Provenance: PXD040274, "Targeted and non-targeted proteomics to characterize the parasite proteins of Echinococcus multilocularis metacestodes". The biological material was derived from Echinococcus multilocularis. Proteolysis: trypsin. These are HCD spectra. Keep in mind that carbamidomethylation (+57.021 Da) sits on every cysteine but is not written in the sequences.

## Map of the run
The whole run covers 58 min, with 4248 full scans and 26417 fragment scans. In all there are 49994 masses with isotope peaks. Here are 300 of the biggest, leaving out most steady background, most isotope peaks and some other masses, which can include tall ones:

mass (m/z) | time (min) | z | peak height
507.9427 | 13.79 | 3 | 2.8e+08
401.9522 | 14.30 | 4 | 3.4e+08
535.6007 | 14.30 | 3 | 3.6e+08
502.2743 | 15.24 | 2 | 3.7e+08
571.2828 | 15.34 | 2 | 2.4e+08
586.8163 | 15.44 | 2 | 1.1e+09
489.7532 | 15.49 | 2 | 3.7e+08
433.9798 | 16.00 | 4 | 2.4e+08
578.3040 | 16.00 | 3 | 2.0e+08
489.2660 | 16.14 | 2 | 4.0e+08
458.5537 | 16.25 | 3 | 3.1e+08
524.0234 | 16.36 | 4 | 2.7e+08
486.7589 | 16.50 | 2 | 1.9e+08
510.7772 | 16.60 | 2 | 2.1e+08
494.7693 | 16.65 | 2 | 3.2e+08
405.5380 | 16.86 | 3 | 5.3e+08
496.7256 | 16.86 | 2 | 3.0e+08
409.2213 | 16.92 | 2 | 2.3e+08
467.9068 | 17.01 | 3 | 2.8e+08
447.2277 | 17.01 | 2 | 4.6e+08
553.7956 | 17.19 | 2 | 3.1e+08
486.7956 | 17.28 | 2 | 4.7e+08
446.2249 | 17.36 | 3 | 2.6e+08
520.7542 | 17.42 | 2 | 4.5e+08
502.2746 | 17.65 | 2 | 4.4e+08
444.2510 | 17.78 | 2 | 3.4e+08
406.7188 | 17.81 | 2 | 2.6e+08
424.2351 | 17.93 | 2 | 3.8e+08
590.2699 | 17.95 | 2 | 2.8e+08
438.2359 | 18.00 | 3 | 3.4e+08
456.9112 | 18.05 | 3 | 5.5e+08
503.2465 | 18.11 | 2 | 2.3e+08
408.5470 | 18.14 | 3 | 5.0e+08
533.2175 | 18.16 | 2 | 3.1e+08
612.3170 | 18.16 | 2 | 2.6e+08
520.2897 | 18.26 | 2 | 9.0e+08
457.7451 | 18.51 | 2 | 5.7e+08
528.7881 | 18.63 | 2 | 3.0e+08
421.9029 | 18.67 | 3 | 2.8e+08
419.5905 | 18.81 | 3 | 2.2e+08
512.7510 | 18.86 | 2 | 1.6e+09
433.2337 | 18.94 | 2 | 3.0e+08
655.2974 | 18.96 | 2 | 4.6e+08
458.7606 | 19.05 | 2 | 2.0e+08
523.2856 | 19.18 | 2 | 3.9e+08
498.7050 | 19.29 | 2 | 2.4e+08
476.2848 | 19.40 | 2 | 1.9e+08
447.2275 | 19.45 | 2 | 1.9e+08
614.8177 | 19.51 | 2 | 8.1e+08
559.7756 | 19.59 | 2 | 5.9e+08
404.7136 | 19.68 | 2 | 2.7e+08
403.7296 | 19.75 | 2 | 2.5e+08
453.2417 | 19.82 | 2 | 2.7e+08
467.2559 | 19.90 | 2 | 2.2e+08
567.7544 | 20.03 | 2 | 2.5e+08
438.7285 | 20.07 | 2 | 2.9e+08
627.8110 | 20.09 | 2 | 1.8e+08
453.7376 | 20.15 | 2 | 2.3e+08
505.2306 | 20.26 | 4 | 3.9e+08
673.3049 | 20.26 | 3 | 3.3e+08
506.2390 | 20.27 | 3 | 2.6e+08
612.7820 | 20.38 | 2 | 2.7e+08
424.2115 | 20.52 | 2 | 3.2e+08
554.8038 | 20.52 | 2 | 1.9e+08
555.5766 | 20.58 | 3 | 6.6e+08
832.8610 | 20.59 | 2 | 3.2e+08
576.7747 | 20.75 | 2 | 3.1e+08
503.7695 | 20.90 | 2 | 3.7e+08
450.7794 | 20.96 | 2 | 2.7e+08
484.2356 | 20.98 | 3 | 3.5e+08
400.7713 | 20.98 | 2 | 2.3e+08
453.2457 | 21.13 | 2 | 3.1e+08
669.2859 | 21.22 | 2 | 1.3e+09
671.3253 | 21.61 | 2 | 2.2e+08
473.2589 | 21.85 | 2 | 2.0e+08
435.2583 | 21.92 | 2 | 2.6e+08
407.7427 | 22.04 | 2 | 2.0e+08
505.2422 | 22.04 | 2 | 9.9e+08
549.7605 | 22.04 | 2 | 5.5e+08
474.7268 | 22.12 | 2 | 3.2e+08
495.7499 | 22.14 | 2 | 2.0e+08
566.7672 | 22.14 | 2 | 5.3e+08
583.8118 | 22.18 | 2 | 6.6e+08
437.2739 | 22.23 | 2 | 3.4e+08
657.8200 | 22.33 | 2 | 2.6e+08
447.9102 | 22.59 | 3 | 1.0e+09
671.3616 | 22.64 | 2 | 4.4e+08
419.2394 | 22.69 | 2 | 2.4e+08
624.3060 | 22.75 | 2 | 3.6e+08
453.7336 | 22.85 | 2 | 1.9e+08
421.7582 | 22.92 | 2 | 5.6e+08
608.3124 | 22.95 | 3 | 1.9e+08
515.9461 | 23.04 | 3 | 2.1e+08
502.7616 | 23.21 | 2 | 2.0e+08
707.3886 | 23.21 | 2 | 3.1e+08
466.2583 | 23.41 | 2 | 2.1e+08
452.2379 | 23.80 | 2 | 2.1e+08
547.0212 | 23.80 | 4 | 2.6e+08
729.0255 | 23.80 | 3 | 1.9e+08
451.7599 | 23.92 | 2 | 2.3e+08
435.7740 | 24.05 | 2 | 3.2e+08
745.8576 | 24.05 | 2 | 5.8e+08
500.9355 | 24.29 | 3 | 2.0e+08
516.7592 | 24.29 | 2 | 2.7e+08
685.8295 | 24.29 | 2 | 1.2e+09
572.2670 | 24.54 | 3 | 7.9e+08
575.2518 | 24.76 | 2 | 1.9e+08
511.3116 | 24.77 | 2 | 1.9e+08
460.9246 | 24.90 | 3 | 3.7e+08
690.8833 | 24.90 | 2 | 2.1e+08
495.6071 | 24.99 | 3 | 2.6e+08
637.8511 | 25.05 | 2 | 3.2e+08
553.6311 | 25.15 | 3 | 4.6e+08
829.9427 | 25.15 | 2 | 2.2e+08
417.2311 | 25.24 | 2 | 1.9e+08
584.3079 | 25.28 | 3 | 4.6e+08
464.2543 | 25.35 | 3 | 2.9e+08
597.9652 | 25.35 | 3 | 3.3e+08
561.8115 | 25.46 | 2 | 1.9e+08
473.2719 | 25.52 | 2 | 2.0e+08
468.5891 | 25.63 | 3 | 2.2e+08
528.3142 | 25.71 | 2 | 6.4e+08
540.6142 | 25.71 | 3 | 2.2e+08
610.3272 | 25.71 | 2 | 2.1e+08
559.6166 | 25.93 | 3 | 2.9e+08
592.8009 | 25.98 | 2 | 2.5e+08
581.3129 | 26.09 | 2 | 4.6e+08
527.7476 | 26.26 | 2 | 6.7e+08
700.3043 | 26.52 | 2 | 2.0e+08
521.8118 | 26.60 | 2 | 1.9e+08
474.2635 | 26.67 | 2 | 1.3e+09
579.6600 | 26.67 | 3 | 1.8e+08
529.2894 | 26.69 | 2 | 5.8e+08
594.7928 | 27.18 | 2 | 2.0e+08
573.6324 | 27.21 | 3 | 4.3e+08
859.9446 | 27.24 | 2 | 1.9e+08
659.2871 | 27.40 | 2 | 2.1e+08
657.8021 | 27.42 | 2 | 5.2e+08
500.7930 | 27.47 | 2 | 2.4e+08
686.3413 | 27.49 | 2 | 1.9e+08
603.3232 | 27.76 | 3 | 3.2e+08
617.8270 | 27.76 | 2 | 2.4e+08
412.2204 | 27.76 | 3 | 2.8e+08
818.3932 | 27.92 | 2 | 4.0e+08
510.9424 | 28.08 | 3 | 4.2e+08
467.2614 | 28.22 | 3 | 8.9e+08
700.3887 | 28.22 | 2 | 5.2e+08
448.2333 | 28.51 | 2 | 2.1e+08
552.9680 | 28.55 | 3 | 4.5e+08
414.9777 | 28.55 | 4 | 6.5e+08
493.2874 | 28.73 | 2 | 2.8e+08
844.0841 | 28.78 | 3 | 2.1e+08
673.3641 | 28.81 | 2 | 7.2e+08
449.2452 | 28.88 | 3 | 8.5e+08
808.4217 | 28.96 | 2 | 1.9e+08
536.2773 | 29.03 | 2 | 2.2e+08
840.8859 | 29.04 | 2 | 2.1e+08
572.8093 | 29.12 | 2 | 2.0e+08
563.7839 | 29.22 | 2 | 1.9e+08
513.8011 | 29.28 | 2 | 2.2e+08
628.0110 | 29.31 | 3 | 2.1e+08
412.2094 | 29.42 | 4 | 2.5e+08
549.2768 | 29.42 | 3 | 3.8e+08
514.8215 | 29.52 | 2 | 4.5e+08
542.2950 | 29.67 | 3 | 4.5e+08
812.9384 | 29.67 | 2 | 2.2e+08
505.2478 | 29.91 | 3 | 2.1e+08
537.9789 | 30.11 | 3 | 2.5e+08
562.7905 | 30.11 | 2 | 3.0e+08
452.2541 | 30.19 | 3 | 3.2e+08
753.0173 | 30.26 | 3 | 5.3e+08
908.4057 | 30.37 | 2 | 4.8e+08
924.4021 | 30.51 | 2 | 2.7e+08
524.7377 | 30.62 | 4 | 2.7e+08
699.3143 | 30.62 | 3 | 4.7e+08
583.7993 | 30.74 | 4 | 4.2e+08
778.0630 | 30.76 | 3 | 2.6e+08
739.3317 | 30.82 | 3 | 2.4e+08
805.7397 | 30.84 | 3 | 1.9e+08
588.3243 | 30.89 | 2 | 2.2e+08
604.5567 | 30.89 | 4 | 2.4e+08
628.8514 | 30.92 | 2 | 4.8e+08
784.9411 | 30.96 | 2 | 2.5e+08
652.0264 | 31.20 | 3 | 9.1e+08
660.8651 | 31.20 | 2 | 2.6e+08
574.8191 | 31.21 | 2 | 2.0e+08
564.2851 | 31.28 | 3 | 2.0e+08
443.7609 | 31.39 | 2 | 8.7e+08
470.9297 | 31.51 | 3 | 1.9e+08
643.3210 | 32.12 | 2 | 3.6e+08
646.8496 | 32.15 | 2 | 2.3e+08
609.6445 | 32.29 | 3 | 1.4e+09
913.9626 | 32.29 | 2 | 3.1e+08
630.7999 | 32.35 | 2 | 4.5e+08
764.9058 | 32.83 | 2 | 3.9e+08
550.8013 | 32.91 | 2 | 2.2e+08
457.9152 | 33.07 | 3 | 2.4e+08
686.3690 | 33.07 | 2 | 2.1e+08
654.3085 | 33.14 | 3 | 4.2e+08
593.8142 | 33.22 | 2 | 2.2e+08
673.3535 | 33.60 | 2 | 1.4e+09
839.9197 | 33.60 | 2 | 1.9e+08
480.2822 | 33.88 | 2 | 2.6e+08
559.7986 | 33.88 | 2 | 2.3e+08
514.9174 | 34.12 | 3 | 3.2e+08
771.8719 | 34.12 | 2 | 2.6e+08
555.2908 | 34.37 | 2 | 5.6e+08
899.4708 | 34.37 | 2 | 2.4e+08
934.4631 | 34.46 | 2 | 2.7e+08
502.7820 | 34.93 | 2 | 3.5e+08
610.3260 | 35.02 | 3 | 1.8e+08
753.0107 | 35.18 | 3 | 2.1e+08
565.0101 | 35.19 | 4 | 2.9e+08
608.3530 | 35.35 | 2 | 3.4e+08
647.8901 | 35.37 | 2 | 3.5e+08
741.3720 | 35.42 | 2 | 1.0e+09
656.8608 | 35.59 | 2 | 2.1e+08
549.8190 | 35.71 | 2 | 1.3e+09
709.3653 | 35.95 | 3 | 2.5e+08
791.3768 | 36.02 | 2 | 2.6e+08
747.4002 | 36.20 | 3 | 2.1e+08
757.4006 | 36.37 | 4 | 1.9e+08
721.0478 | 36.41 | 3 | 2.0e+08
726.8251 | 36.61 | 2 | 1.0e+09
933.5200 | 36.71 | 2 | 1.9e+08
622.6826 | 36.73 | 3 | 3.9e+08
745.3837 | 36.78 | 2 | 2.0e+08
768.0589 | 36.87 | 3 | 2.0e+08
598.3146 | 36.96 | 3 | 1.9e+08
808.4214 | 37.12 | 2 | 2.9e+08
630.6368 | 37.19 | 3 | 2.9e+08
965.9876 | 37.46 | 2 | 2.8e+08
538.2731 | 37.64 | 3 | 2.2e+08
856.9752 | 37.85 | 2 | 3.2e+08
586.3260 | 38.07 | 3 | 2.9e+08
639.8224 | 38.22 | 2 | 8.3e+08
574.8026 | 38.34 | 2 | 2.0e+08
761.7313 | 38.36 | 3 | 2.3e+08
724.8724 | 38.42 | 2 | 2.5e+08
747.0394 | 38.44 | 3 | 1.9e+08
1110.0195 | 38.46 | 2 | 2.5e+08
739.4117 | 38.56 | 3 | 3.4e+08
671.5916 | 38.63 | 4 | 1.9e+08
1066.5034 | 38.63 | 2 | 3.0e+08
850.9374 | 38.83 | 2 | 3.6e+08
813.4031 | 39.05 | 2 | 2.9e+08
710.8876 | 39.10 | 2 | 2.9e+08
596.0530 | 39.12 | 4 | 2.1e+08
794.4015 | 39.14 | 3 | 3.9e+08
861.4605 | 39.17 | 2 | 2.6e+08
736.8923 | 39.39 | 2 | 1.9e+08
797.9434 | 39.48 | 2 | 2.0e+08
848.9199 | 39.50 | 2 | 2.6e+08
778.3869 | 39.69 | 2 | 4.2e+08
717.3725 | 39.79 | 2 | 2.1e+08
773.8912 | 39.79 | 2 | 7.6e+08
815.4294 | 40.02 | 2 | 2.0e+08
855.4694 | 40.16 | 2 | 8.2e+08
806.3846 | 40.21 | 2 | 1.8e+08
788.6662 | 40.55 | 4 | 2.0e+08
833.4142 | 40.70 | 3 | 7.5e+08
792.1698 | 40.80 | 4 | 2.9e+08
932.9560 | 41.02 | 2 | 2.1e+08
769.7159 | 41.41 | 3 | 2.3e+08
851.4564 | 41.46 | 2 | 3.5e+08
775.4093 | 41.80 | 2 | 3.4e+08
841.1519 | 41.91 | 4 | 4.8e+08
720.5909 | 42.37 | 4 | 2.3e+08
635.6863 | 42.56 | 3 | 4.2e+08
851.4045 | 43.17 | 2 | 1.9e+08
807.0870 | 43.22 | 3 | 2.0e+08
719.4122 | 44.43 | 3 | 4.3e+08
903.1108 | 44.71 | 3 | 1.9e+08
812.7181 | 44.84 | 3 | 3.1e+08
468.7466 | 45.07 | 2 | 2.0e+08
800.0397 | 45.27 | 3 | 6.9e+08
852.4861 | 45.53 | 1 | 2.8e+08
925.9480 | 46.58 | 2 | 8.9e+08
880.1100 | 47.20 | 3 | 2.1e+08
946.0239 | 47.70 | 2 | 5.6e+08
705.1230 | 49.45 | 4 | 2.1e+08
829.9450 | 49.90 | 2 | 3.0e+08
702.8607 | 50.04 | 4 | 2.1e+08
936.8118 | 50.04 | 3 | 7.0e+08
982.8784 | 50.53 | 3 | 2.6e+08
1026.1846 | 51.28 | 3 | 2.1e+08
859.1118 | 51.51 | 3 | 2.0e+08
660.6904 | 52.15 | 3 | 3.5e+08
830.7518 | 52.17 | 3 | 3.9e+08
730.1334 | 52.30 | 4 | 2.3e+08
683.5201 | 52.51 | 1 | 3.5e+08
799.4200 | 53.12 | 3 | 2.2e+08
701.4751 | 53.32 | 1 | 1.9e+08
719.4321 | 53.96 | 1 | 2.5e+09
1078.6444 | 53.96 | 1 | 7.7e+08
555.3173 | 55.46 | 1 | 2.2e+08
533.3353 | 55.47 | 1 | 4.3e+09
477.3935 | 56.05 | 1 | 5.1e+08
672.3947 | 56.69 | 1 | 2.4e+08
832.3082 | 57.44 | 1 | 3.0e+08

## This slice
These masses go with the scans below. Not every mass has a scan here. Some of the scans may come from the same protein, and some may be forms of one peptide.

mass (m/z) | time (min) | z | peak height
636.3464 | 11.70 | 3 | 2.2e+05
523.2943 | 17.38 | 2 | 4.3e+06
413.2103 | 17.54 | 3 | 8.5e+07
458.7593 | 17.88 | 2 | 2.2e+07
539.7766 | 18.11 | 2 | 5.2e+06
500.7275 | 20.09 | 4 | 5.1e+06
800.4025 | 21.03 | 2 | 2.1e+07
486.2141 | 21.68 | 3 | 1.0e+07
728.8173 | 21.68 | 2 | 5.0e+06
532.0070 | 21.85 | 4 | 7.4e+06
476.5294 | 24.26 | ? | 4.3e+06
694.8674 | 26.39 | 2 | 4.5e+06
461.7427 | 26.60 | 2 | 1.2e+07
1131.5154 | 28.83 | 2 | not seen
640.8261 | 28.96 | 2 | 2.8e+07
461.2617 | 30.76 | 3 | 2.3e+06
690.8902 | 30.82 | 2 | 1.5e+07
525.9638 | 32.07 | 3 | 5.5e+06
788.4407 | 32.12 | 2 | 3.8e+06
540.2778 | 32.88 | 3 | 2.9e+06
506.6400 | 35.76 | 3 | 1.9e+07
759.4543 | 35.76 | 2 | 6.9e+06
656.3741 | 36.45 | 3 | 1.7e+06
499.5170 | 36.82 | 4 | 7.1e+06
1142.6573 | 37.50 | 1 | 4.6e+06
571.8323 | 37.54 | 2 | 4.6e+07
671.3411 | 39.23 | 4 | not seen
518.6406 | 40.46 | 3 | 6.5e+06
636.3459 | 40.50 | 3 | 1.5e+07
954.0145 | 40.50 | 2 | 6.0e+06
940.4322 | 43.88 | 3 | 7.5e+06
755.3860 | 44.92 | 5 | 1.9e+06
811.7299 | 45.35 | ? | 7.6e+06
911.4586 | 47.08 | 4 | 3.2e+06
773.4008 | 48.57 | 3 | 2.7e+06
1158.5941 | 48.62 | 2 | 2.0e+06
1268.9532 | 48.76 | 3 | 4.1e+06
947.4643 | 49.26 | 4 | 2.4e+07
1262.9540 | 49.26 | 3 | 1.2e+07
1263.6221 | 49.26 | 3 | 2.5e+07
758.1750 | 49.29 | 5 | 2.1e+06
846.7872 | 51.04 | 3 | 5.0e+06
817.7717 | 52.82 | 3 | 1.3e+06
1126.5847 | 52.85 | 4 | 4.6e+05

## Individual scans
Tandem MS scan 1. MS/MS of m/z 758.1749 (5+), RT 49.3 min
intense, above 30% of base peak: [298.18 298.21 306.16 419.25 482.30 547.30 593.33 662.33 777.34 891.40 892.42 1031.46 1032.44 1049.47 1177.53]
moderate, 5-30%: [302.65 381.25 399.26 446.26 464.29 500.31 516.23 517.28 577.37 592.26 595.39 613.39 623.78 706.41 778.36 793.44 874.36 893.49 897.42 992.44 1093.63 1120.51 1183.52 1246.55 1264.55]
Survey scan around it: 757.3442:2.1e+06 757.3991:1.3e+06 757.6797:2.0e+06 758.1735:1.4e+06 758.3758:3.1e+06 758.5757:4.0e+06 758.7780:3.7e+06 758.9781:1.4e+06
Assignment: ALLTTLLANTNTPMAFAEHLNDGLSGAGTNDDQLMR [90%]
Peak annotations:
  306.16 y2+
  419.25 y3+
  547.30 y4+
  662.33 y5+
  891.40 y7+
  992.44 y8+
  1049.47 y9+
  1120.51 y10+
  1177.53 y11+
  1264.55 y12+
  298.21 b3+
  399.26 b4+
  500.31 b5+
  613.39 b6+
  874.36 y7-NH3+
  1031.46 y9-H2O+
  1032.44 y9-NH3+
  516.23 y9-H2O++
  1246.55 y12-H2O+
  623.78 y12-H2O++
  381.25 b4-H2O+
  482.30 b5-H2O+
  595.39 b6-H2O+

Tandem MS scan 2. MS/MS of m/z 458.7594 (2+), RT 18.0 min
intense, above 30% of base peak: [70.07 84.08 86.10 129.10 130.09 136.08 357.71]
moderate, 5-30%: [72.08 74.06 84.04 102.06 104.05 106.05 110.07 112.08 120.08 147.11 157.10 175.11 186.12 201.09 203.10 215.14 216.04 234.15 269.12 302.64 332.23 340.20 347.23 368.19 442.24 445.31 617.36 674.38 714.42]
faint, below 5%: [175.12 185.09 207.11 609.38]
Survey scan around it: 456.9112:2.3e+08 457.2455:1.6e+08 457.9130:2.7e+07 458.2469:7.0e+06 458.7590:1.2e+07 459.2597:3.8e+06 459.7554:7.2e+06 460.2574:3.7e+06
Assignment: TTPGNVLSK [99%]
Peak annotations:
  147.11 y1+
  234.15 y2+
  347.23 y3+
  617.36 y6+
  714.42 y7+
  357.71 y7++
  203.10 b2+
  129.10 y1-H2O+
  130.09 y1-NH3+
  215.14 y4-NH3++
  185.09 b2-H2O+
  74.06 a1+
  175.11 a2+
  269.12 PGN internal
  368.19 PGNV internal
  70.07 imm(P)
  72.08 imm(V)
  84.08 imm(K-NH3)
  86.10 imm(L/I)

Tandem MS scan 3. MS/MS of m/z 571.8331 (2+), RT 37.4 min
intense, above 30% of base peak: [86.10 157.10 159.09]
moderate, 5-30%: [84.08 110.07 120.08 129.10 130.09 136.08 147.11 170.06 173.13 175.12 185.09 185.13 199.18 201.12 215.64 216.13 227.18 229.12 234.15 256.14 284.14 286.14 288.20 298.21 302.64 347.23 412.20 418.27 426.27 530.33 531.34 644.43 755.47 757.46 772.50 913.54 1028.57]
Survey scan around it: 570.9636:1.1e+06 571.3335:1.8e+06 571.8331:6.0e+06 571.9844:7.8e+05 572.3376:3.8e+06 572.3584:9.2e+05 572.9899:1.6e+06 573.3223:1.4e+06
Assignment: SPWQLIAISK [99%]
Peak annotations:
  147.11 y1+
  234.15 y2+
  347.23 y3+
  418.27 y4+
  644.43 y6+
  772.50 y7+
  185.09 b2+
  129.10 y1-H2O+
  130.09 y1-NH3+
  216.13 y2-H2O+
  755.47 y7-NH3+
  157.10 a2+
  173.13 IS-CO internal
  185.13 IA internal
  199.18 LI-CO internal
  201.12 IS internal
  227.18 LI internal
  256.14 PW-CO internal
  284.14 PW internal
  298.21 LIA internal
  412.20 PWQ internal
  426.27 QLIA internal
  84.08 imm(K-NH3)
  86.10 imm(L/I)
  159.09 imm(W)

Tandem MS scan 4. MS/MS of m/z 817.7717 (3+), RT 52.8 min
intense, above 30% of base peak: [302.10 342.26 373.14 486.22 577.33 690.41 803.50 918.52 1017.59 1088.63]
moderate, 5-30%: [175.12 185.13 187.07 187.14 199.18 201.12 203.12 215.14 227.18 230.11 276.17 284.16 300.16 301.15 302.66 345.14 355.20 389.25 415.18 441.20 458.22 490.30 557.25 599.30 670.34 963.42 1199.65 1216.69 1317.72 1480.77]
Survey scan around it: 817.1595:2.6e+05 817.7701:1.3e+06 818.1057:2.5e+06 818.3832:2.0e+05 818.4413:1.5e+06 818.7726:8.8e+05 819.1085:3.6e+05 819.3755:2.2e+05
Assignment: ADDAILASTLYTQAVDILSTITR [99%]
Peak annotations:
  175.12 y1+
  276.17 y2+
  389.25 y3+
  490.30 y4+
  577.33 y5+
  690.41 y6+
  803.50 y7+
  918.52 y8+
  1017.59 y9+
  1088.63 y10+
  1216.69 y11+
  1317.72 y12+
  187.07 b2+
  302.10 b3+
  373.14 b4+
  486.22 b5+
  599.30 b6+
  670.34 b7+
  1199.65 y11-NH3+
  345.14 a4+
  458.22 a5+
  185.13 AI internal
  187.14 TL-CO internal
  199.18 IL-CO internal
  201.12 LS internal
  215.14 TL internal
  227.18 IL internal
  230.11 TQ internal
  300.16 DAI internal
  301.15 TQA internal
  415.18 DDAI internal

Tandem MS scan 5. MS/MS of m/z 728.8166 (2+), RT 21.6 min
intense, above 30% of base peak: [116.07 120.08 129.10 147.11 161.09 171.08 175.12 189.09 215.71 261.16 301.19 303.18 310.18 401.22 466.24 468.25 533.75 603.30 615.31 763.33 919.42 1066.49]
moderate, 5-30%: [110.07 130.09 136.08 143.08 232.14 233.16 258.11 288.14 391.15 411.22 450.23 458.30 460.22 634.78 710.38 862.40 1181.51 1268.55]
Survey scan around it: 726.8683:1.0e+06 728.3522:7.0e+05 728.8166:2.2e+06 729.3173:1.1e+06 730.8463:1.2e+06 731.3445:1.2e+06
Assignment: STSDFGVCHYAGR [99%]
Peak annotations:
  175.12 y1+
  232.14 y2+
  303.18 y3+
  466.24 y4+
  603.30 y5+
  763.33 y6+
  862.40 y7+
  919.42 y8+
  460.22 y8++
  1066.49 y9+
  533.75 y9++
  1181.51 y10+
  1268.55 y11+
  634.78 y11++
  189.09 b2+
  391.15 b4+
  171.08 b2-H2O+
  258.11 b3-H2O+
  161.09 a2+
  110.07 imm(H)
  120.08 imm(F)
  136.08 imm(Y)

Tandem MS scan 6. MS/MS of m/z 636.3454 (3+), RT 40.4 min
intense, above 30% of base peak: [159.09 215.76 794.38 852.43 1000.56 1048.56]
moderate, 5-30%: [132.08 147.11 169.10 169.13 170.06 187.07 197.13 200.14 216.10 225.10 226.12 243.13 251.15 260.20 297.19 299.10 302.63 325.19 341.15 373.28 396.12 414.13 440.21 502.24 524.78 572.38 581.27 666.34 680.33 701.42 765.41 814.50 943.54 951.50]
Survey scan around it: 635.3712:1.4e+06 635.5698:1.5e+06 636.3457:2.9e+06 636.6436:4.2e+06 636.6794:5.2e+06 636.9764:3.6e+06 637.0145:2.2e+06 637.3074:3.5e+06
Assignment: LHSQDVNIGELEAQLLK [99%]
Peak annotations:
  147.11 y1+
  260.20 y2+
  373.28 y3+
  572.38 y5+
  701.42 y6+
  814.50 y7+
  943.54 y8+
  1000.56 y9+
  251.15 b2+
  581.27 b5+
  680.33 b6+
  794.38 b7+

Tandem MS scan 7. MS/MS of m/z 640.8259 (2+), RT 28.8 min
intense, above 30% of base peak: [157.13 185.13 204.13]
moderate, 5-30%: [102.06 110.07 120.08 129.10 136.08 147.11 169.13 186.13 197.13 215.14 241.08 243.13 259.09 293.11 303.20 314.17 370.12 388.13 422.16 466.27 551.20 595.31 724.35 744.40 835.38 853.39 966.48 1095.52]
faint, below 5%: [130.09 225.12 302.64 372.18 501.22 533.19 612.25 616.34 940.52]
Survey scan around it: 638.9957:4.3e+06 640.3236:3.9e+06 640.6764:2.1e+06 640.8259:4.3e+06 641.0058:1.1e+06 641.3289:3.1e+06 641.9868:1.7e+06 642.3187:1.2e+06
Assignment: ALEIEEEYVGK selected as M+1 [90%]
Peak annotations:
  147.11 y1+
  204.13 y2+
  303.20 y3+
  466.27 y4+
  595.31 y5+
  724.35 y6+
  853.39 y7+
  966.48 y8+
  1095.52 y9+
  185.13 b2+
  314.17 b3+
  129.10 y1-H2O+
  130.09 y1-NH3+
  186.13 y2-H2O+
  835.38 y7-H2O+
  157.13 a2+
  215.14 LE-CO internal
  225.12 LE-H2O internal
  241.08 EE-H2O internal
  243.13 LE internal
  259.09 EE internal
  293.11 EY internal
  370.12 EEE-H2O internal
  372.18 EIE internal
  388.13 EEE internal
  422.16 EEY internal
  501.22 EIEE internal
  551.20 EEEY internal
  102.06 imm(E)
  136.08 imm(Y)

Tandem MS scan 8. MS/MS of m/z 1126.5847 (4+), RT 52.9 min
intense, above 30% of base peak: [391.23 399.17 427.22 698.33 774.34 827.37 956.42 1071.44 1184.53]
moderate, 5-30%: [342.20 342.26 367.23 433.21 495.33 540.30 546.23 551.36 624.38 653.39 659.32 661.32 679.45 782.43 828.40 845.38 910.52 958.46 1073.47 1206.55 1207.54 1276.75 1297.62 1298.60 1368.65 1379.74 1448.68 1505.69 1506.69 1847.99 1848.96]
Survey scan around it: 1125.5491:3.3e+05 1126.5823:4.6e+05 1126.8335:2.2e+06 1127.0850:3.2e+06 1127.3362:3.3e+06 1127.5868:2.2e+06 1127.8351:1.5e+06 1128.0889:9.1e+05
Assignment: EGIPWDFIDFGLDLQPTIDLIEKPVGILALLDEECFFPK [90%]
Peak annotations:
  391.23 y3+
  698.33 y5+
  827.37 y6+
  956.42 y7+
  1071.44 y8+
  1184.53 y9+
  1297.62 y10+
  1368.65 y11+
  845.38 b7+
  958.46 b8+
  1505.69 b13+
  342.20 LDL internal
  367.23 PVGI internal
  399.17 PWD internal
  427.22 PTID internal
  433.21 IDFG internal
  540.30 PTIDL internal
  546.23 PWDF internal
  551.36 PVGILA internal
  653.39 PTIDLI internal
  659.32 PWDFI internal
  774.34 PWDFID internal
  1506.69 b13+ isotope

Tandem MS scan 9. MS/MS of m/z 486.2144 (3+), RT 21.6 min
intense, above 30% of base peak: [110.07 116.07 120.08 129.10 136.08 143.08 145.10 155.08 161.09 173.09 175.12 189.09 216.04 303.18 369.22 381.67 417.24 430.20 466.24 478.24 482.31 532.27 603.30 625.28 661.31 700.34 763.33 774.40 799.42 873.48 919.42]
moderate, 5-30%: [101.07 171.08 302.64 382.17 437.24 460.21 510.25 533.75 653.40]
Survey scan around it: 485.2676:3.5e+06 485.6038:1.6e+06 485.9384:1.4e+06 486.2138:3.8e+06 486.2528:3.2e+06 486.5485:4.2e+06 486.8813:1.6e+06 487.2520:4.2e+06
Same neutral mass as scan 5, at another charge and at about the same time. Shared peaks include that scan's y1+, y3+, y4+, y5+, y6+, y8+, y8++ and y9++.
Assignment: STSDFGVCHYAGR [99%]
Peak annotations:
  175.12 y1+
  303.18 y3+
  466.24 y4+
  603.30 y5+
  763.33 y6+
  382.17 y6++
  919.42 y8+
  460.21 y8++
  533.75 y9++
  189.09 b2+
  171.08 b2-H2O+
  161.09 a2+
  110.07 imm(H)
  120.08 imm(F)
  136.08 imm(Y)

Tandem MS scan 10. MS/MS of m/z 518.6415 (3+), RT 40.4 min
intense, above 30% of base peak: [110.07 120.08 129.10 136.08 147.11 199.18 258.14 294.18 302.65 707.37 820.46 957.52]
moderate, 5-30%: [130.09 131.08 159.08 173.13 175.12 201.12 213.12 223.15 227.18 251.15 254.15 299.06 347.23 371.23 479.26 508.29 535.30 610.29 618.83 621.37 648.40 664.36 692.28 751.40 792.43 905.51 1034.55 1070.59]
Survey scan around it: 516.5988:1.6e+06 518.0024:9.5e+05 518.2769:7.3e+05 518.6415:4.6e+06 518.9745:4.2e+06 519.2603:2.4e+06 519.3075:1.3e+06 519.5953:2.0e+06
Assignment: ILSAVLHLGNLEFK [98%]
Peak annotations:
  147.11 y1+
  294.18 y2+
  707.37 y6+
  820.46 y7+
  957.52 y8+
  479.26 y8++
  1070.59 y9+
  227.18 b2+
  129.10 y1-H2O+
  130.09 y1-NH3+
  199.18 a2+
  131.08 SA-CO internal
  159.08 SA internal
  173.13 LS-CO internal
  201.12 LS internal
  223.15 LH-CO internal
  251.15 LH internal
  258.14 SAV internal
  371.23 LSAV internal
  110.07 imm(H)
  120.08 imm(F)

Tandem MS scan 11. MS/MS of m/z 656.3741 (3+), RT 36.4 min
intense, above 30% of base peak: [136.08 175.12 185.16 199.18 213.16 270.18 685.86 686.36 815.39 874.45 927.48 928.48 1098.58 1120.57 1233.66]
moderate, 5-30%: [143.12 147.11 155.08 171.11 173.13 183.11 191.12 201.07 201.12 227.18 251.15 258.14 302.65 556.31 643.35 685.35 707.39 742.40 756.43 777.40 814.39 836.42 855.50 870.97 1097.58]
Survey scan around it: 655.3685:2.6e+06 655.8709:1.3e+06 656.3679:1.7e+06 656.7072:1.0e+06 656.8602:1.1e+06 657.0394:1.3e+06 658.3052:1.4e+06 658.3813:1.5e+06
Against scan 10, this peptide measures about 413.20 Da heavier. Recurring here: that scan's b2+. Shifted by that mass, divided by the ion's charge: scan 10's y2+ to 707.39 (y5+ here), y6+ to 1120.57 (y9+ here), y7+ to 1233.66 (y10+ here), y8++ to 685.86 (y11++ here).
Assignment: ILSAVLHLGNLEFKQER [99%]
Peak annotations:
  175.12 y1+
  707.39 y5+
  836.42 y6+
  1120.57 y9+
  1233.66 y10+
  685.86 y11++
  742.40 y12++
  870.97 y15++
  227.18 b2+
  199.18 a2+
  258.14 SAV internal
Probably co-isolated: IVGLLEEMHLR [z=2] - b2+ 213.16, b3+ 270.18, y4+ 556.31, y5+ 685.35, y6+ 814.39, y9+ 1097.58

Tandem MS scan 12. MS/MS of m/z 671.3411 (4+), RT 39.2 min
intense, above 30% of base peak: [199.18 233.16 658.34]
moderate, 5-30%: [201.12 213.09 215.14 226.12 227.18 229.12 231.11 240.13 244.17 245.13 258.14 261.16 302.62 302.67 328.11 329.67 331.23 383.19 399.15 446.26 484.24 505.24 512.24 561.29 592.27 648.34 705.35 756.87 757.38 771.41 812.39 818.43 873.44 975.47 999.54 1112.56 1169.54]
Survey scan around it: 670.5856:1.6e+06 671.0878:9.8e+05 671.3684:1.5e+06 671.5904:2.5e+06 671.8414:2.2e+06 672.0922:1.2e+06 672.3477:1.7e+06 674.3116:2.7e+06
Assignment: LLLADASSHSYLSHGMIEVPGLDEK [60%]
Peak annotations:
  561.29 y5+
  658.34 y6+
  329.67 y6++
  999.54 y9+
  227.18 b2+
  771.41 b8+
  258.14 y2-H2O+
  1112.56 y10-H2O+
  199.18 a2+
  383.19 EVPG internal
  512.24 PGLDE internal
Probably co-isolated: GKFSDLPQVAQPFVGHWANVCTPK [z=4] - y2+ 244.17, y4+ 505.24, b6+ 648.34, b8+ 873.44, y8+ 975.47

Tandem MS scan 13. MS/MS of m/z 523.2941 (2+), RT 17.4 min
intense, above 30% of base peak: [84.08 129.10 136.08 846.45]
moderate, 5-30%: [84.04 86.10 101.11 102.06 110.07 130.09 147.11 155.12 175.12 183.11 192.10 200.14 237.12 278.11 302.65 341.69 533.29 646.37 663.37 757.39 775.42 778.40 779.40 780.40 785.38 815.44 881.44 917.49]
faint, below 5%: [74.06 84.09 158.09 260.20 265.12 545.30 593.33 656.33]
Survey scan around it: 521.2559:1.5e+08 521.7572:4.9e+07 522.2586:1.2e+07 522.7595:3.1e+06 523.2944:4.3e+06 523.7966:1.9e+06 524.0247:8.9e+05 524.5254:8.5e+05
Assignment: KAAELMVQR [99%]
Peak annotations:
  175.12 y1+
  533.29 y4+
  646.37 y5+
  775.42 y6+
  846.45 y7+
  917.49 y8+
  200.14 b2+
  158.09 y1-NH3+
  183.11 b2-NH3+
  192.10 b4-NH3++
  101.11 a1+
  84.04 imm(E-H2O)
  84.08 imm(K-NH3)
  86.10 imm(L/I)
  102.06 imm(E)

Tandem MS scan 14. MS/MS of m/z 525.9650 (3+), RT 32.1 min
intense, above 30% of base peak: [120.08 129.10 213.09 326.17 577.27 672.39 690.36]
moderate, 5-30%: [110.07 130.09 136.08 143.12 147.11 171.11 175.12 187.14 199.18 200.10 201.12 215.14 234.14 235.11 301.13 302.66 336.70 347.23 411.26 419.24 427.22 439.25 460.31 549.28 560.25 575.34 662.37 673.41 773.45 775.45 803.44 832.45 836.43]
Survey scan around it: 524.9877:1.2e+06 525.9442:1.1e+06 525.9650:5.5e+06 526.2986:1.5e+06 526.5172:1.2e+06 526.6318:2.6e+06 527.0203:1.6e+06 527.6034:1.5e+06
Assignment: QRYEILTPDIISK [99%]
Peak annotations:
  147.11 y1+
  234.14 y2+
  347.23 y3+
  460.31 y4+
  575.34 y5+
  672.39 y6+
  336.70 y6++
  773.45 y7+
  577.27 b4+
  690.36 b5+
  803.44 b6+
  129.10 y1-H2O+
  130.09 y1-NH3+
  560.25 b4-NH3+
  549.28 a4+
  775.45 a6+
  187.14 LT-CO internal
  201.12 IS internal
  213.09 PD internal
  215.14 LT internal
  326.17 PDI internal
  427.22 LTPD internal
  439.25 PDII internal
  136.08 imm(Y)

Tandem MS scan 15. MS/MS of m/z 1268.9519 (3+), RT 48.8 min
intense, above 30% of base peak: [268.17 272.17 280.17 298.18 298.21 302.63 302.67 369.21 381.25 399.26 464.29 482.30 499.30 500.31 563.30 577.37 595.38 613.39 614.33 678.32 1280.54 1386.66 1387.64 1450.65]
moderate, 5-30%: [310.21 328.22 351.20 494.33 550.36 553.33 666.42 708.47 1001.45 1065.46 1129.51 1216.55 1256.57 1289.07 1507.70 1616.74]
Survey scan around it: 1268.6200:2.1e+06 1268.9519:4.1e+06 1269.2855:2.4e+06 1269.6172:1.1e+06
Assignment: ALLTTLLANTNTPMAFAEHLNDGLSGAGTNDDQLM[Oxidation]R selected as M+2 [45%] / ALLTTLLANTNTPMAFAEHLN[Deamidated]DGLSGAGTNDDQLM[Oxidation]R selected as M+1 [40%]
The 1 Da shift has two readings: isotope or deamidation.
Peak annotations (best match):
  563.30 y4+
  678.32 y5+
  1065.46 y9+
  1280.54 y12+
  1450.65 y14+
  298.21 b3+
  399.26 b4+
  500.31 b5+
  613.39 b6+
  499.30 y4-CH4SO+
  614.33 y5-CH4SO+
  1386.66 y14-CH4SO+
  381.25 b4-H2O+
  482.30 b5-H2O+
  595.38 b6-H2O+
  708.47 b7-H2O+
  310.21 LLT-H2O internal
  328.22 LLT internal

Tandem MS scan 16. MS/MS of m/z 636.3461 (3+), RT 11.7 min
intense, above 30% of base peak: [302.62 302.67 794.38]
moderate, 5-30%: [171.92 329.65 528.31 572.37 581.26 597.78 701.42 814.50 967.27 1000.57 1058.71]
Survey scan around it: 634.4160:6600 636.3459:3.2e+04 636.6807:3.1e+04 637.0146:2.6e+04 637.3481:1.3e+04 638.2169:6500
The same precursor as scan 6, but 29 min earlier. Recurring here: that scan's b5+, b7+, y5+, y6+, y7+ and y9+.
Assignment: LHSQDVNIGELEAQLLK [90%]
Peak annotations:
  572.37 y5+
  701.42 y6+
  814.50 y7+
  1000.57 y9+
  581.26 b5+
  794.38 b7+

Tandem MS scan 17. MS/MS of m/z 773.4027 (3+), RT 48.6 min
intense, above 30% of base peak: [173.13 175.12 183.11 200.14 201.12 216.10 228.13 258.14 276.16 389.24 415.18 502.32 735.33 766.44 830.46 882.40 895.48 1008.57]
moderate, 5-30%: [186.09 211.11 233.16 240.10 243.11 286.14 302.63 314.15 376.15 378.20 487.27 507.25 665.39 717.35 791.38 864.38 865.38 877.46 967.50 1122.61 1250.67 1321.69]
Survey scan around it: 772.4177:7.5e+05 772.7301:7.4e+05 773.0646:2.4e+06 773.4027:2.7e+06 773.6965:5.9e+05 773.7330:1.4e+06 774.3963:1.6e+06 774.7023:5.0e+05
Assignment: INFDTSGFIAGANIETYLLEK selected as M+2 [99%]
Peak annotations:
  276.16 y2+
  389.24 y3+
  502.32 y4+
  665.39 y5+
  766.44 y6+
  895.48 y7+
  1008.57 y8+
  1122.61 y9+
  1250.67 y11+
  1321.69 y12+
  228.13 b2+
  735.33 b7+
  882.40 b8+
  258.14 y2-H2O+
  877.46 y7-H2O+
  211.11 b2-NH3+
  864.38 b8-H2O+
  865.38 b8-NH3+
  200.14 a2+
  186.09 AN internal
  243.11 GAN internal
  314.15 AGAN internal
  378.20 TYL internal
  507.25 IETY internal

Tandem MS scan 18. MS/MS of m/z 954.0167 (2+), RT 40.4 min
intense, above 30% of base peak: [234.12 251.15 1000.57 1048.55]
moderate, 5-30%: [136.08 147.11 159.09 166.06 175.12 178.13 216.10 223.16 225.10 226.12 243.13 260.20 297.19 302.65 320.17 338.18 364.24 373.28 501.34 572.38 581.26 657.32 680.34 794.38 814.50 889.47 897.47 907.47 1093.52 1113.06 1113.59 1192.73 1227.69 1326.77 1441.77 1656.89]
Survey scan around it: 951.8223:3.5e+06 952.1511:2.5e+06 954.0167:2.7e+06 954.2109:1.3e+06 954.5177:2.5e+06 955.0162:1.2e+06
Same neutral mass as scan 16, at another charge, but 29 min later. Recurring here: scan 16's b5+, b7+, y5+, y7+ and y9+.
Assignment: LHSQDVNIGELEAQLLK [99%]
Peak annotations:
  147.11 y1+
  260.20 y2+
  373.28 y3+
  501.34 y4+
  572.38 y5+
  814.50 y7+
  1000.57 y9+
  1227.69 y11+
  1326.77 y12+
  1441.77 y13+
  1656.89 y15+
  897.47 y16++
  251.15 b2+
  338.18 b3+
  581.26 b5+
  680.34 b6+
  794.38 b7+
  907.47 b8+
  1093.52 b10+
  320.17 b3-H2O+
  223.16 a2+
  216.10 SQ internal
  225.10 HS internal
  243.13 EL internal

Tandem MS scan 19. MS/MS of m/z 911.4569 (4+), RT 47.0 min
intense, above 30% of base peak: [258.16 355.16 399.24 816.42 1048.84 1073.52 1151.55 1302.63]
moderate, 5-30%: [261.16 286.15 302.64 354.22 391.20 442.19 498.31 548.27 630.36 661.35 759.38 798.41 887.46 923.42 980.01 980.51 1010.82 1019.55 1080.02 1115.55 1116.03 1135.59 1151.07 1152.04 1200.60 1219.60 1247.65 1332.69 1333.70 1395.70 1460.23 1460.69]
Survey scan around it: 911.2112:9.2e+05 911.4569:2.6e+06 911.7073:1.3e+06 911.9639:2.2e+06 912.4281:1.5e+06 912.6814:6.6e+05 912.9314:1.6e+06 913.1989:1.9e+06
Assignment: LVWVPQESVGFVAASIISEDKDDCVVHLQESGK selected as M+1 [70%] / LVWVPQ[Deamidated]ESVGFVAASIISEDKDDCVVHLQESGK [20%]
The 1 Da shift has two readings: isotope or deamidation.
Peak annotations (best match):
  548.27 y5+
  661.35 y6+
  798.41 y7+
  923.42 y16++
  1080.02 y19++
  1115.55 y20++
  1151.07 y21++
  1200.60 y22++
  1302.63 y24++
  1395.70 y26++
  1460.23 y27++
  1048.84 y29+++
  399.24 b3+
  498.31 b4+
  391.20 y7-NH3++
  355.16 PQE internal
  442.19 PQES internal

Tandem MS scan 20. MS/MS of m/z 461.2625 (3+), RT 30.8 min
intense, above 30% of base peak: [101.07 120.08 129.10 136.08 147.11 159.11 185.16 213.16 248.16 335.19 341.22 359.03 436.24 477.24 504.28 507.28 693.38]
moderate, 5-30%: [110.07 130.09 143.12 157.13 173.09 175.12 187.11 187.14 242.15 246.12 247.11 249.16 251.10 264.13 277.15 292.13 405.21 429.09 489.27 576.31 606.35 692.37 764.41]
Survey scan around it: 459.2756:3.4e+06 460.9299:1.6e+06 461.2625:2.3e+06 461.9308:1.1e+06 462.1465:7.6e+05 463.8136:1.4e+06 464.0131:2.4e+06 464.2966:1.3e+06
Assignment: VIQYLASVATSTK selected as M+1 [99%]
Peak annotations:
  147.11 y1+
  248.16 y2+
  335.19 y3+
  436.24 y4+
  507.28 y5+
  606.35 y6+
  693.38 y7+
  764.41 y8+
  213.16 b2+
  341.22 b3+
  504.28 b4+
  129.10 y1-H2O+
  130.09 y1-NH3+
  489.27 y5-H2O+
  185.16 a2+
  159.11 SV-CO internal
  173.09 AT internal
  187.11 SV internal
  242.15 IQ internal
  249.16 YL-CO internal
  264.13 QY-CO internal
  277.15 YL internal
  292.13 QY internal
  405.21 IQY internal
  101.07 imm(Q)
  136.08 imm(Y)

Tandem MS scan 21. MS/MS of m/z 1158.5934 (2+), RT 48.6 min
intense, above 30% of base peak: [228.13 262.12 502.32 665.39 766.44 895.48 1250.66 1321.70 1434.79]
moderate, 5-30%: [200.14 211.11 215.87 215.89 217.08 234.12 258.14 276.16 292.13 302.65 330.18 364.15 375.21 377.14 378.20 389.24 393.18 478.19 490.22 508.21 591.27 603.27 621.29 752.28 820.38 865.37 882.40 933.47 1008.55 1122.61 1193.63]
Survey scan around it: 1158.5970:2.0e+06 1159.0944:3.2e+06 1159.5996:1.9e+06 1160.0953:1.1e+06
Assignment: INFDTSGFIAGANIETYLLEK [99%]
Peak annotations:
  276.16 y2+
  389.24 y3+
  502.32 y4+
  665.39 y5+
  766.44 y6+
  895.48 y7+
  1008.55 y8+
  1122.61 y9+
  1193.63 y10+
  1250.66 y11+
  1321.70 y12+
  1434.79 y13+
  228.13 b2+
  375.21 b3+
  490.22 b4+
  591.27 b5+
  882.40 b8+
  258.14 y2-H2O+
  211.11 b2-NH3+
  865.37 b8-NH3+
  200.14 a2+
  217.08 DT internal
  234.12 NF-CO internal
  262.12 NF internal
  292.13 SGF internal
  364.15 FDT internal
  377.14 NFD internal
  378.20 TYL internal
  393.18 TSGF internal
  478.19 NFDT internal

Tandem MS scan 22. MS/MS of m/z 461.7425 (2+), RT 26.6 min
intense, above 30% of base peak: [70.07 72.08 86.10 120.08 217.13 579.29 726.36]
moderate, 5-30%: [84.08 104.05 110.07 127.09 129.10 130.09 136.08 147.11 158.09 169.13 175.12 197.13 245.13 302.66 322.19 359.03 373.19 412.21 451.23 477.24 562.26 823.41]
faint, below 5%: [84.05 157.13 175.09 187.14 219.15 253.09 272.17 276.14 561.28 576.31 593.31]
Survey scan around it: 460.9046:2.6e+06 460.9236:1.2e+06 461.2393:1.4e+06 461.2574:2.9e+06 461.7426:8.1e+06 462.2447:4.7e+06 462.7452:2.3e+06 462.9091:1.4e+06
Assignment: VPFQEFR [99%]
Peak annotations:
  175.12 y1+
  322.19 y2+
  451.23 y3+
  579.29 y4+
  726.36 y5+
  823.41 y6+
  412.21 y6++
  197.13 b2+
  158.09 y1-NH3+
  561.28 y4-H2O+
  562.26 y4-NH3+
  169.13 a2+
  217.13 PF-CO internal
  245.13 PF internal
  276.14 FQ internal
  373.19 PFQ internal
  70.07 imm(P)
  72.08 imm(V)
  84.05 imm(E-H2O)
  120.08 imm(F)

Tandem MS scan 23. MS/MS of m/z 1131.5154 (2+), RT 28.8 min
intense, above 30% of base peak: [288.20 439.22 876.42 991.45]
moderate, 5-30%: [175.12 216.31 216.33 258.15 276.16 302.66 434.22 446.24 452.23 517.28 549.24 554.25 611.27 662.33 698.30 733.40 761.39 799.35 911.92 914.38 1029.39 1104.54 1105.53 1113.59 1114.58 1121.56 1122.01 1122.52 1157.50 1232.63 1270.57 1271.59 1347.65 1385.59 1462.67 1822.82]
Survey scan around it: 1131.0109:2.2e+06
Assignment: YNRDLVDDIKDDTSGDYEK selected as M+1 [99%]
Peak annotations:
  276.16 y2+
  439.22 y3+
  554.25 y4+
  611.27 y5+
  698.30 y6+
  799.35 y7+
  914.38 y8+
  1029.39 y9+
  1157.50 y10+
  1270.57 y11+
  1385.59 y12+
  434.22 b3+
  549.24 b4+
  662.33 b5+
  761.39 b6+
  876.42 b7+
  991.45 b8+
  1104.54 b9+
  1232.63 b10+
  1347.65 b11+
  1462.67 b12+
  1822.82 b16+
  911.92 b16++
  258.15 y2-H2O+
  733.40 a6+
  1122.01 precursor-H2O++
  1122.52 precursor-NH3++

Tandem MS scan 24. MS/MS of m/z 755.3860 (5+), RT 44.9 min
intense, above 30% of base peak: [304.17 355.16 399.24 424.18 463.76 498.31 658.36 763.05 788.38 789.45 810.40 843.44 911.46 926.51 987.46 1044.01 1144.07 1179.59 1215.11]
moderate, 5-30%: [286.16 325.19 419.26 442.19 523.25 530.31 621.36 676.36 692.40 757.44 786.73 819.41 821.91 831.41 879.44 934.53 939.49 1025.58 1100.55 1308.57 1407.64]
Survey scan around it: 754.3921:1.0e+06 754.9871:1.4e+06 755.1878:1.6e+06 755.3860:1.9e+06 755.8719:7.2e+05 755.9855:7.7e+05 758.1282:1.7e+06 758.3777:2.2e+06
Assignment: LVWVPQESVGFVAASIISEDKDDCVVHLQESGKK selected as M+3 [85%] / LVWVPQ[Deamidated]ESVGFVAASIISEDKDDCVVHLQESGKK selected as M+2 [15%]
The 1 Da shift has two readings: isotope or deamidation.
Peak annotations (best match):
  419.26 y4+
  676.36 y6+
  789.45 y7+
  926.51 y8+
  463.76 y8++
  1025.58 y9+
  821.91 y14++
  879.44 y15++
  987.46 y17++
  1044.01 y18++
  1100.55 y19++
  1144.07 y20++
  763.05 y20+++
  1179.59 y21++
  786.73 y21+++
  1215.11 y22++
  810.40 y22+++
  843.44 y23+++
  911.46 y25+++
  399.24 b3+
  498.31 b4+
  939.49 b8+
  658.36 y6-H2O+
  286.16 VW internal
  304.17 VGF internal
  325.19 VPQ internal
  355.16 PQE internal
  442.19 PQES internal

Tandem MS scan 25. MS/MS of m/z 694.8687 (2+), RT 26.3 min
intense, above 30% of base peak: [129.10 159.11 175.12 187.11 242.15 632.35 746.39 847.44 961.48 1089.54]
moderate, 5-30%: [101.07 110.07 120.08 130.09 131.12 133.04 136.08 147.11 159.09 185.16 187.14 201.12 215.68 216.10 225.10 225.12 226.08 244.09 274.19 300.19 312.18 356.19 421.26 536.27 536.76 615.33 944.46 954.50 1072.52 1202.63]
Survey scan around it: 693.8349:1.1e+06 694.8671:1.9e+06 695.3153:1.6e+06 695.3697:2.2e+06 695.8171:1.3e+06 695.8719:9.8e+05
Assignment: SVLQNTNPNFVR [99%]
Peak annotations:
  175.12 y1+
  274.19 y2+
  421.26 y3+
  632.35 y5+
  746.39 y6+
  847.44 y7+
  961.48 y8+
  1089.54 y9+
  1202.63 y10+
  187.11 b2+
  300.19 b3+
  615.33 y5-NH3+
  944.46 y8-NH3+
  1072.52 y9-NH3+
  536.27 y9-H2O++
  536.76 y9-NH3++
  159.11 a2+
  216.10 NT internal
  242.15 LQ internal
  356.19 LQN internal
  101.07 imm(Q)
  120.08 imm(F)

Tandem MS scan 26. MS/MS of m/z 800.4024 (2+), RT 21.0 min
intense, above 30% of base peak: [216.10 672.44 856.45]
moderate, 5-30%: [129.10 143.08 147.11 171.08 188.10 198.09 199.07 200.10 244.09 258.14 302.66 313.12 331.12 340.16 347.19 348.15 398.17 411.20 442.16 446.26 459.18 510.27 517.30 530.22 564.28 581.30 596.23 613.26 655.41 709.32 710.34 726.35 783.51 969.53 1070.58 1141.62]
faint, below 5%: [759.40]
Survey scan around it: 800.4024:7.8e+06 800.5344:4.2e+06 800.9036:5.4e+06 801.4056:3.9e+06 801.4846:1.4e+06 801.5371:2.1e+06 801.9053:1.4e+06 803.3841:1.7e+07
Assignment: NTDQATLPNQAVAEK [99%]
Peak annotations:
  147.11 y1+
  347.19 y3+
  446.26 y4+
  517.30 y5+
  759.40 y7+
  856.45 y8+
  969.53 y9+
  1070.58 y10+
  1141.62 y11+
  216.10 b2+
  331.12 b3+
  459.18 b4+
  530.22 b5+
  129.10 y1-H2O+
  258.14 y2-H2O+
  198.09 b2-H2O+
  199.07 b2-NH3+
  313.12 b3-H2O+
  442.16 b4-NH3+
  613.26 b6-H2O+
  726.35 b7-H2O+
  188.10 a2+
  200.10 QA internal
  244.09 DQ internal
  340.16 PNQ internal
  411.20 PNQA internal
  510.27 PNQAV internal
  581.30 PNQAVA internal

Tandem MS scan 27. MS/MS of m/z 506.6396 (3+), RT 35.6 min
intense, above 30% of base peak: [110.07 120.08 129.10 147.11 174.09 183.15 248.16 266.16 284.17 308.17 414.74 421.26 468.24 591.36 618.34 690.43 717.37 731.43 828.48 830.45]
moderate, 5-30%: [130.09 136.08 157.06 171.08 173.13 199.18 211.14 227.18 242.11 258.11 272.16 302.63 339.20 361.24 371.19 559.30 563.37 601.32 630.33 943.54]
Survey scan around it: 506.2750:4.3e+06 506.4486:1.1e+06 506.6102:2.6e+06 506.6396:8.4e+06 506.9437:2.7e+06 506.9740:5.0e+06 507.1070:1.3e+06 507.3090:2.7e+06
Assignment: VAHLLGVPLQELTK [99%]
Peak annotations:
  147.11 y1+
  248.16 y2+
  361.24 y3+
  618.34 y5+
  731.43 y6+
  828.48 y7+
  414.74 y7++
  308.17 b3+
  421.26 b4+
  591.36 b6+
  690.43 b7+
  129.10 y1-H2O+
  130.09 y1-NH3+
  601.32 y5-NH3+
  563.37 a6+
  183.15 PL-CO internal
  199.18 LL-CO internal
  211.14 PL internal
  227.18 LL internal
  258.11 QE internal
  339.20 PLQ internal
  371.19 LQE internal
  110.07 imm(H)
Probably co-isolated: NSTSALLLSAFQHK [z=3] - y2+ 284.17, y4+ 559.30, y5+ 630.33, y6+ 717.37, y7+ 830.45, y8+ 943.54

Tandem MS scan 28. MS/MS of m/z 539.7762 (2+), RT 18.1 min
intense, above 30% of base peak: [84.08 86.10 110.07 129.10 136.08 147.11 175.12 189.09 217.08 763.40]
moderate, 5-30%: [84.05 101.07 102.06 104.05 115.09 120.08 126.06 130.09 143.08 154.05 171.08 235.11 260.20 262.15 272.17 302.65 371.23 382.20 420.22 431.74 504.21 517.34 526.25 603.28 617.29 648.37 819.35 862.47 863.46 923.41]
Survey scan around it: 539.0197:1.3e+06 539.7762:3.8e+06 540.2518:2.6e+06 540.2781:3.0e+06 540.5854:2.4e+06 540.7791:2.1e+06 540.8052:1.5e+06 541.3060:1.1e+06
Assignment: SEVDMKEIK [99%]
Peak annotations:
  147.11 y1+
  260.20 y2+
  517.34 y4+
  648.37 y5+
  763.40 y6+
  382.20 y6++
  862.47 y7+
  431.74 y7++
  217.08 b2+
  819.35 b7+
  129.10 y1-H2O+
  130.09 y1-NH3+
  371.23 y3-H2O+
  189.09 a2+
  504.21 DMKE internal
  84.05 imm(E-H2O)
  84.08 imm(K-NH3)
  86.10 imm(L/I)
  102.06 imm(E)
  104.05 imm(M)

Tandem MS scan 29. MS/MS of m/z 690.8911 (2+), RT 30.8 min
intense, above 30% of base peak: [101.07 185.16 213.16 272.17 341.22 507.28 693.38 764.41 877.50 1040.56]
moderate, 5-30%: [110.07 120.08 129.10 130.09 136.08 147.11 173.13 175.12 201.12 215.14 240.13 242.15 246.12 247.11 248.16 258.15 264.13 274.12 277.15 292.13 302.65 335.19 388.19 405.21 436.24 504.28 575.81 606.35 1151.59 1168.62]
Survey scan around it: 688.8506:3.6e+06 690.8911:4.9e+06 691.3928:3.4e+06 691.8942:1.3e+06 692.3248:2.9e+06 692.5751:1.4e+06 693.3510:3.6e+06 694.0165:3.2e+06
Assignment: VIQYLASVATSTK [99%]
Peak annotations:
  147.11 y1+
  248.16 y2+
  335.19 y3+
  436.24 y4+
  507.28 y5+
  606.35 y6+
  693.38 y7+
  764.41 y8+
  877.50 y9+
  1040.56 y10+
  1168.62 y11+
  213.16 b2+
  341.22 b3+
  504.28 b4+
  129.10 y1-H2O+
  130.09 y1-NH3+
  1151.59 y11-NH3+
  575.81 y11-H2O++
  185.16 a2+
  240.13 ASV-H2O internal
  242.15 IQ internal
  258.15 ASV internal
  264.13 QY-CO internal
  277.15 YL internal
  292.13 QY internal
  405.21 IQY internal
  101.07 imm(Q)
  136.08 imm(Y)

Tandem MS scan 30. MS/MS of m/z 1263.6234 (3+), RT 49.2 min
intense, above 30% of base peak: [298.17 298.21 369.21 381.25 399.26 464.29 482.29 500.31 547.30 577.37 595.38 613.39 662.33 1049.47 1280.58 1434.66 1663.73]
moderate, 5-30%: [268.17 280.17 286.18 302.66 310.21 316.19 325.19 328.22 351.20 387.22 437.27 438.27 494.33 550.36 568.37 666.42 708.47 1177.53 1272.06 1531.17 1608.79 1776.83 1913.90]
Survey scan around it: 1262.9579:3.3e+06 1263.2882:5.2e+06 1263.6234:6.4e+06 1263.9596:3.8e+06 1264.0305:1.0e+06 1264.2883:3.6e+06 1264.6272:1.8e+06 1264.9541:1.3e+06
Assignment: ALLTTLLANTNTPMAFAEHLNDGLSGAGTNDDQLMR selected as M+2 [90%]
Peak annotations:
  547.30 y4+
  662.33 y5+
  1049.47 y9+
  1177.53 y11+
  1434.66 y14+
  1663.73 y16+
  1776.83 y17+
  1280.58 y24++
  298.21 b3+
  399.26 b4+
  500.31 b5+
  613.39 b6+
  1272.06 y24-NH3++
  381.25 b4-H2O+
  482.29 b5-H2O+
  595.38 b6-H2O+
  708.47 b7-H2O+
  298.17 LTT-H2O internal
  310.21 LLT-H2O internal
  316.19 LTT internal
  328.22 LLT internal

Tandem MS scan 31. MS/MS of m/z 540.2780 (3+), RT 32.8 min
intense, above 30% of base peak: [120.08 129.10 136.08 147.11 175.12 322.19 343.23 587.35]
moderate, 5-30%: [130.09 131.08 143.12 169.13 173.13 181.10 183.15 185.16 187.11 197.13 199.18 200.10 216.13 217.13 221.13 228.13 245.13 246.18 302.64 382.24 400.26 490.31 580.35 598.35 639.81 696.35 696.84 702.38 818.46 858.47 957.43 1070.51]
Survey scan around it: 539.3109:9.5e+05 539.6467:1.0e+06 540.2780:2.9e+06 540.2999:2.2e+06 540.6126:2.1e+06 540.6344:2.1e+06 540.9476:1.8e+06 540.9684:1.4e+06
Assignment: AGVLAQLEEDRDFR [90%]
Peak annotations:
  175.12 y1+
  322.19 y2+
  639.81 y10++
  696.35 y11++
  228.13 b3+
  120.08 imm(F)
Probably co-isolated: ASKLPTYGVDPFPVK [z=3] - y1+ 147.11, y2+ 246.18, y3+ 343.23, b4+ 400.26, y4+ 490.31, y5+ 587.35, b6+ 598.35, y6+ 702.38, y8+ 858.47

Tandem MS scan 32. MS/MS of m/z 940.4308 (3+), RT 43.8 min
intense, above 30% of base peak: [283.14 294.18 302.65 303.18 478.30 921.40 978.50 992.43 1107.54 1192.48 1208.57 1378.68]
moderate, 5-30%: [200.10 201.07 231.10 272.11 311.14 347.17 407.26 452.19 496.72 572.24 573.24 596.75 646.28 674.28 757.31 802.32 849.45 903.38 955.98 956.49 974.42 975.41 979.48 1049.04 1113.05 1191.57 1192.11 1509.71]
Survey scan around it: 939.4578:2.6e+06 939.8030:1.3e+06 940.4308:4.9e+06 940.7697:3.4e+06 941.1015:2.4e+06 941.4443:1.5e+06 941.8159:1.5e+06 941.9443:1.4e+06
Assignment: QAFQDTTEAMSVMGITEEDQQAIFK selected as M+1 [90%]
Peak annotations:
  294.18 y2+
  407.26 y3+
  478.30 y4+
  849.45 y7+
  978.50 y8+
  1107.54 y9+
  1208.57 y10+
  1378.68 y12+
  1509.71 y13+
  200.10 b2+
  347.17 b3+
  921.40 b8+
  992.43 b9+
  573.24 b5-NH3+
  674.28 b6-NH3+
  903.38 b8-H2O+
  974.42 b9-H2O+
  975.41 b9-NH3+
  231.10 TE internal

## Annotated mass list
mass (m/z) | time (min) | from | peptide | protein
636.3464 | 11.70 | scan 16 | LHSQDVNIGELEAQLLK | Myosin heavy chain non muscle (A0A068Y5H6)
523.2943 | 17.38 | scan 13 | KAAELMVQR | Myosin heavy chain non muscle (A0A068Y5H6)
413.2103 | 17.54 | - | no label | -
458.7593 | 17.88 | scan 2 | TTPGNVLSK | Myosin heavy chain non muscle (A0A068Y5H6)
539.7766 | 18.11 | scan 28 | SEVDMKEIK | Annexin (A0A087VWP5)
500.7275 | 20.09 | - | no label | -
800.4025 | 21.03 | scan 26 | NTDQATLPNQAVAEK | Myosin heavy chain non muscle (A0A068Y5H6)
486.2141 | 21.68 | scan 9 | STSDFGVCHYAGR | Myosin heavy chain non muscle (A0A068Y5H6)
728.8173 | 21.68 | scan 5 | STSDFGVCHYAGR | Myosin heavy chain non muscle (A0A068Y5H6)
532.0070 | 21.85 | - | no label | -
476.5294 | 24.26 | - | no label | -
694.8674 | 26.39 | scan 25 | SVLQNTNPNFVR | Myosin heavy chain non muscle (A0A068Y5H6)
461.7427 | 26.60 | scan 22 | VPFQEFR | Myosin heavy chain non muscle (A0A068Y5H6)
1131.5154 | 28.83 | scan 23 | YNRDLVDDIKDDTSGDYEK selected as M+1 | Annexin (A0A087VWP5)
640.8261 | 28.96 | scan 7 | ALEIEEEYVGK selected as M+1 | T-complex protein 1 subunit gamma (A0A068YCU0)
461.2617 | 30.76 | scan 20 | VIQYLASVATSTK selected as M+1 | Myosin heavy chain non muscle (A0A068Y5H6)
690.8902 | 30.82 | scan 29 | VIQYLASVATSTK | Myosin heavy chain non muscle (A0A068Y5H6)
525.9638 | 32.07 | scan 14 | QRYEILTPDIISK | Myosin heavy chain non muscle (A0A068Y5H6)
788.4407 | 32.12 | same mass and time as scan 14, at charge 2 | QRYEILTPDIISK | Myosin heavy chain non muscle (A0A068Y5H6)
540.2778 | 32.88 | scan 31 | AGVLAQLEEDRDFR | Myosin heavy chain non muscle (A0A068Y5H6)
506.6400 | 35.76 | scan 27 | VAHLLGVPLQELTK | Myosin heavy chain non muscle (A0A068Y5H6)
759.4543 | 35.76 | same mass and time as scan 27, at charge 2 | VAHLLGVPLQELTK | Myosin heavy chain non muscle (A0A068Y5H6)
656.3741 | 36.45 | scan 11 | ILSAVLHLGNLEFKQER | Myosin heavy chain non muscle (A0A068Y5H6)
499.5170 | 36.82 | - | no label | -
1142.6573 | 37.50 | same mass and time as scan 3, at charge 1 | SPWQLIAISK | Annexin (A0A087VWP5)
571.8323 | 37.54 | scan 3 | SPWQLIAISK | Annexin (A0A087VWP5)
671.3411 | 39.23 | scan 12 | LLLADASSHSYLSHGMIEVPGLDEK (uncertain) | Myosin heavy chain non muscle (A0A068Y5H6), if the peptide is right
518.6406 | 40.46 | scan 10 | ILSAVLHLGNLEFK | Myosin heavy chain non muscle (A0A068Y5H6)
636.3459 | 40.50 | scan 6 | LHSQDVNIGELEAQLLK | Myosin heavy chain non muscle (A0A068Y5H6)
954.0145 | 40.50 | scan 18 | LHSQDVNIGELEAQLLK | Myosin heavy chain non muscle (A0A068Y5H6)
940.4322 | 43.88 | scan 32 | QAFQDTTEAMSVMGITEEDQQAIFK selected as M+1 | Myosin heavy chain non muscle (A0A068Y5H6)
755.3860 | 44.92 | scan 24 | LVWVPQESVGFVAASIISEDKDDCVVHLQESGKK selected as M+3 | Myosin heavy chain non muscle (A0A068Y5H6)
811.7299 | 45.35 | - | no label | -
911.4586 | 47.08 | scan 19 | LVWVPQESVGFVAASIISEDKDDCVVHLQESGK selected as M+1 (uncertain) | Myosin heavy chain non muscle (A0A068Y5H6)
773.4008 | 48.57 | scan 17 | INFDTSGFIAGANIETYLLEK selected as M+2 | Myosin heavy chain non muscle (A0A068Y5H6)
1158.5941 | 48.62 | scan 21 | INFDTSGFIAGANIETYLLEK | Myosin heavy chain non muscle (A0A068Y5H6)
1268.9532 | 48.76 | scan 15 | ALLTTLLANTNTPMAFAEHLNDGLSGAGTNDDQLM[Oxidation]R selected as M+2 (uncertain) | Annexin (A0A087VWP5)
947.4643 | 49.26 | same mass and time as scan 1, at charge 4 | ALLTTLLANTNTPMAFAEHLNDGLSGAGTNDDQLMR | Annexin (A0A087VWP5)
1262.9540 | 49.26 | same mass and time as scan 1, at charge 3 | ALLTTLLANTNTPMAFAEHLNDGLSGAGTNDDQLMR | Annexin (A0A087VWP5)
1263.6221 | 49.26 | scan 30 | ALLTTLLANTNTPMAFAEHLNDGLSGAGTNDDQLMR selected as M+2 | Annexin (A0A087VWP5)
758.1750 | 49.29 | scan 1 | ALLTTLLANTNTPMAFAEHLNDGLSGAGTNDDQLMR | Annexin (A0A087VWP5)
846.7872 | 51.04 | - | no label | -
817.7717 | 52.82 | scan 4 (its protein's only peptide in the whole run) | ADDAILASTLYTQAVDILSTITR | non-specific serine/threonine protein kinase (A0A068Y8Y3) (rests on one peptide)
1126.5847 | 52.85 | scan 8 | EGIPWDFIDFGLDLQPTIDLIEKPVGILALLDEECFFPK | Myosin heavy chain non muscle (A0A068Y5H6)

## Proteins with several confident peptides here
- Scans 1, 3, 15, 23, 28 and 30: 4 peptides of Annexin (EmuJ_000041200, A0A087VWP5). These scans cover residues 231-240, 265-300, 306-314 and 321-339 of its 348 residues.
- Scans 2, 5, 6, 8, 9, 10, 11, 13, 14, 16, 17, 18, 19, 20, 21, 22, 24, 25, 26, 27, 29, 31 and 32: 18 peptides of Myosin heavy chain non muscle (EmuJ_000479300, A0A068Y5H6). These scans cover residues 37-70, 193-205, 209-234, 262-282, 338-408, 516-554, 581-593, 674-685, 727-746, 753-761 and 780-793 of its 1990 residues. Scan 12 may belong here too.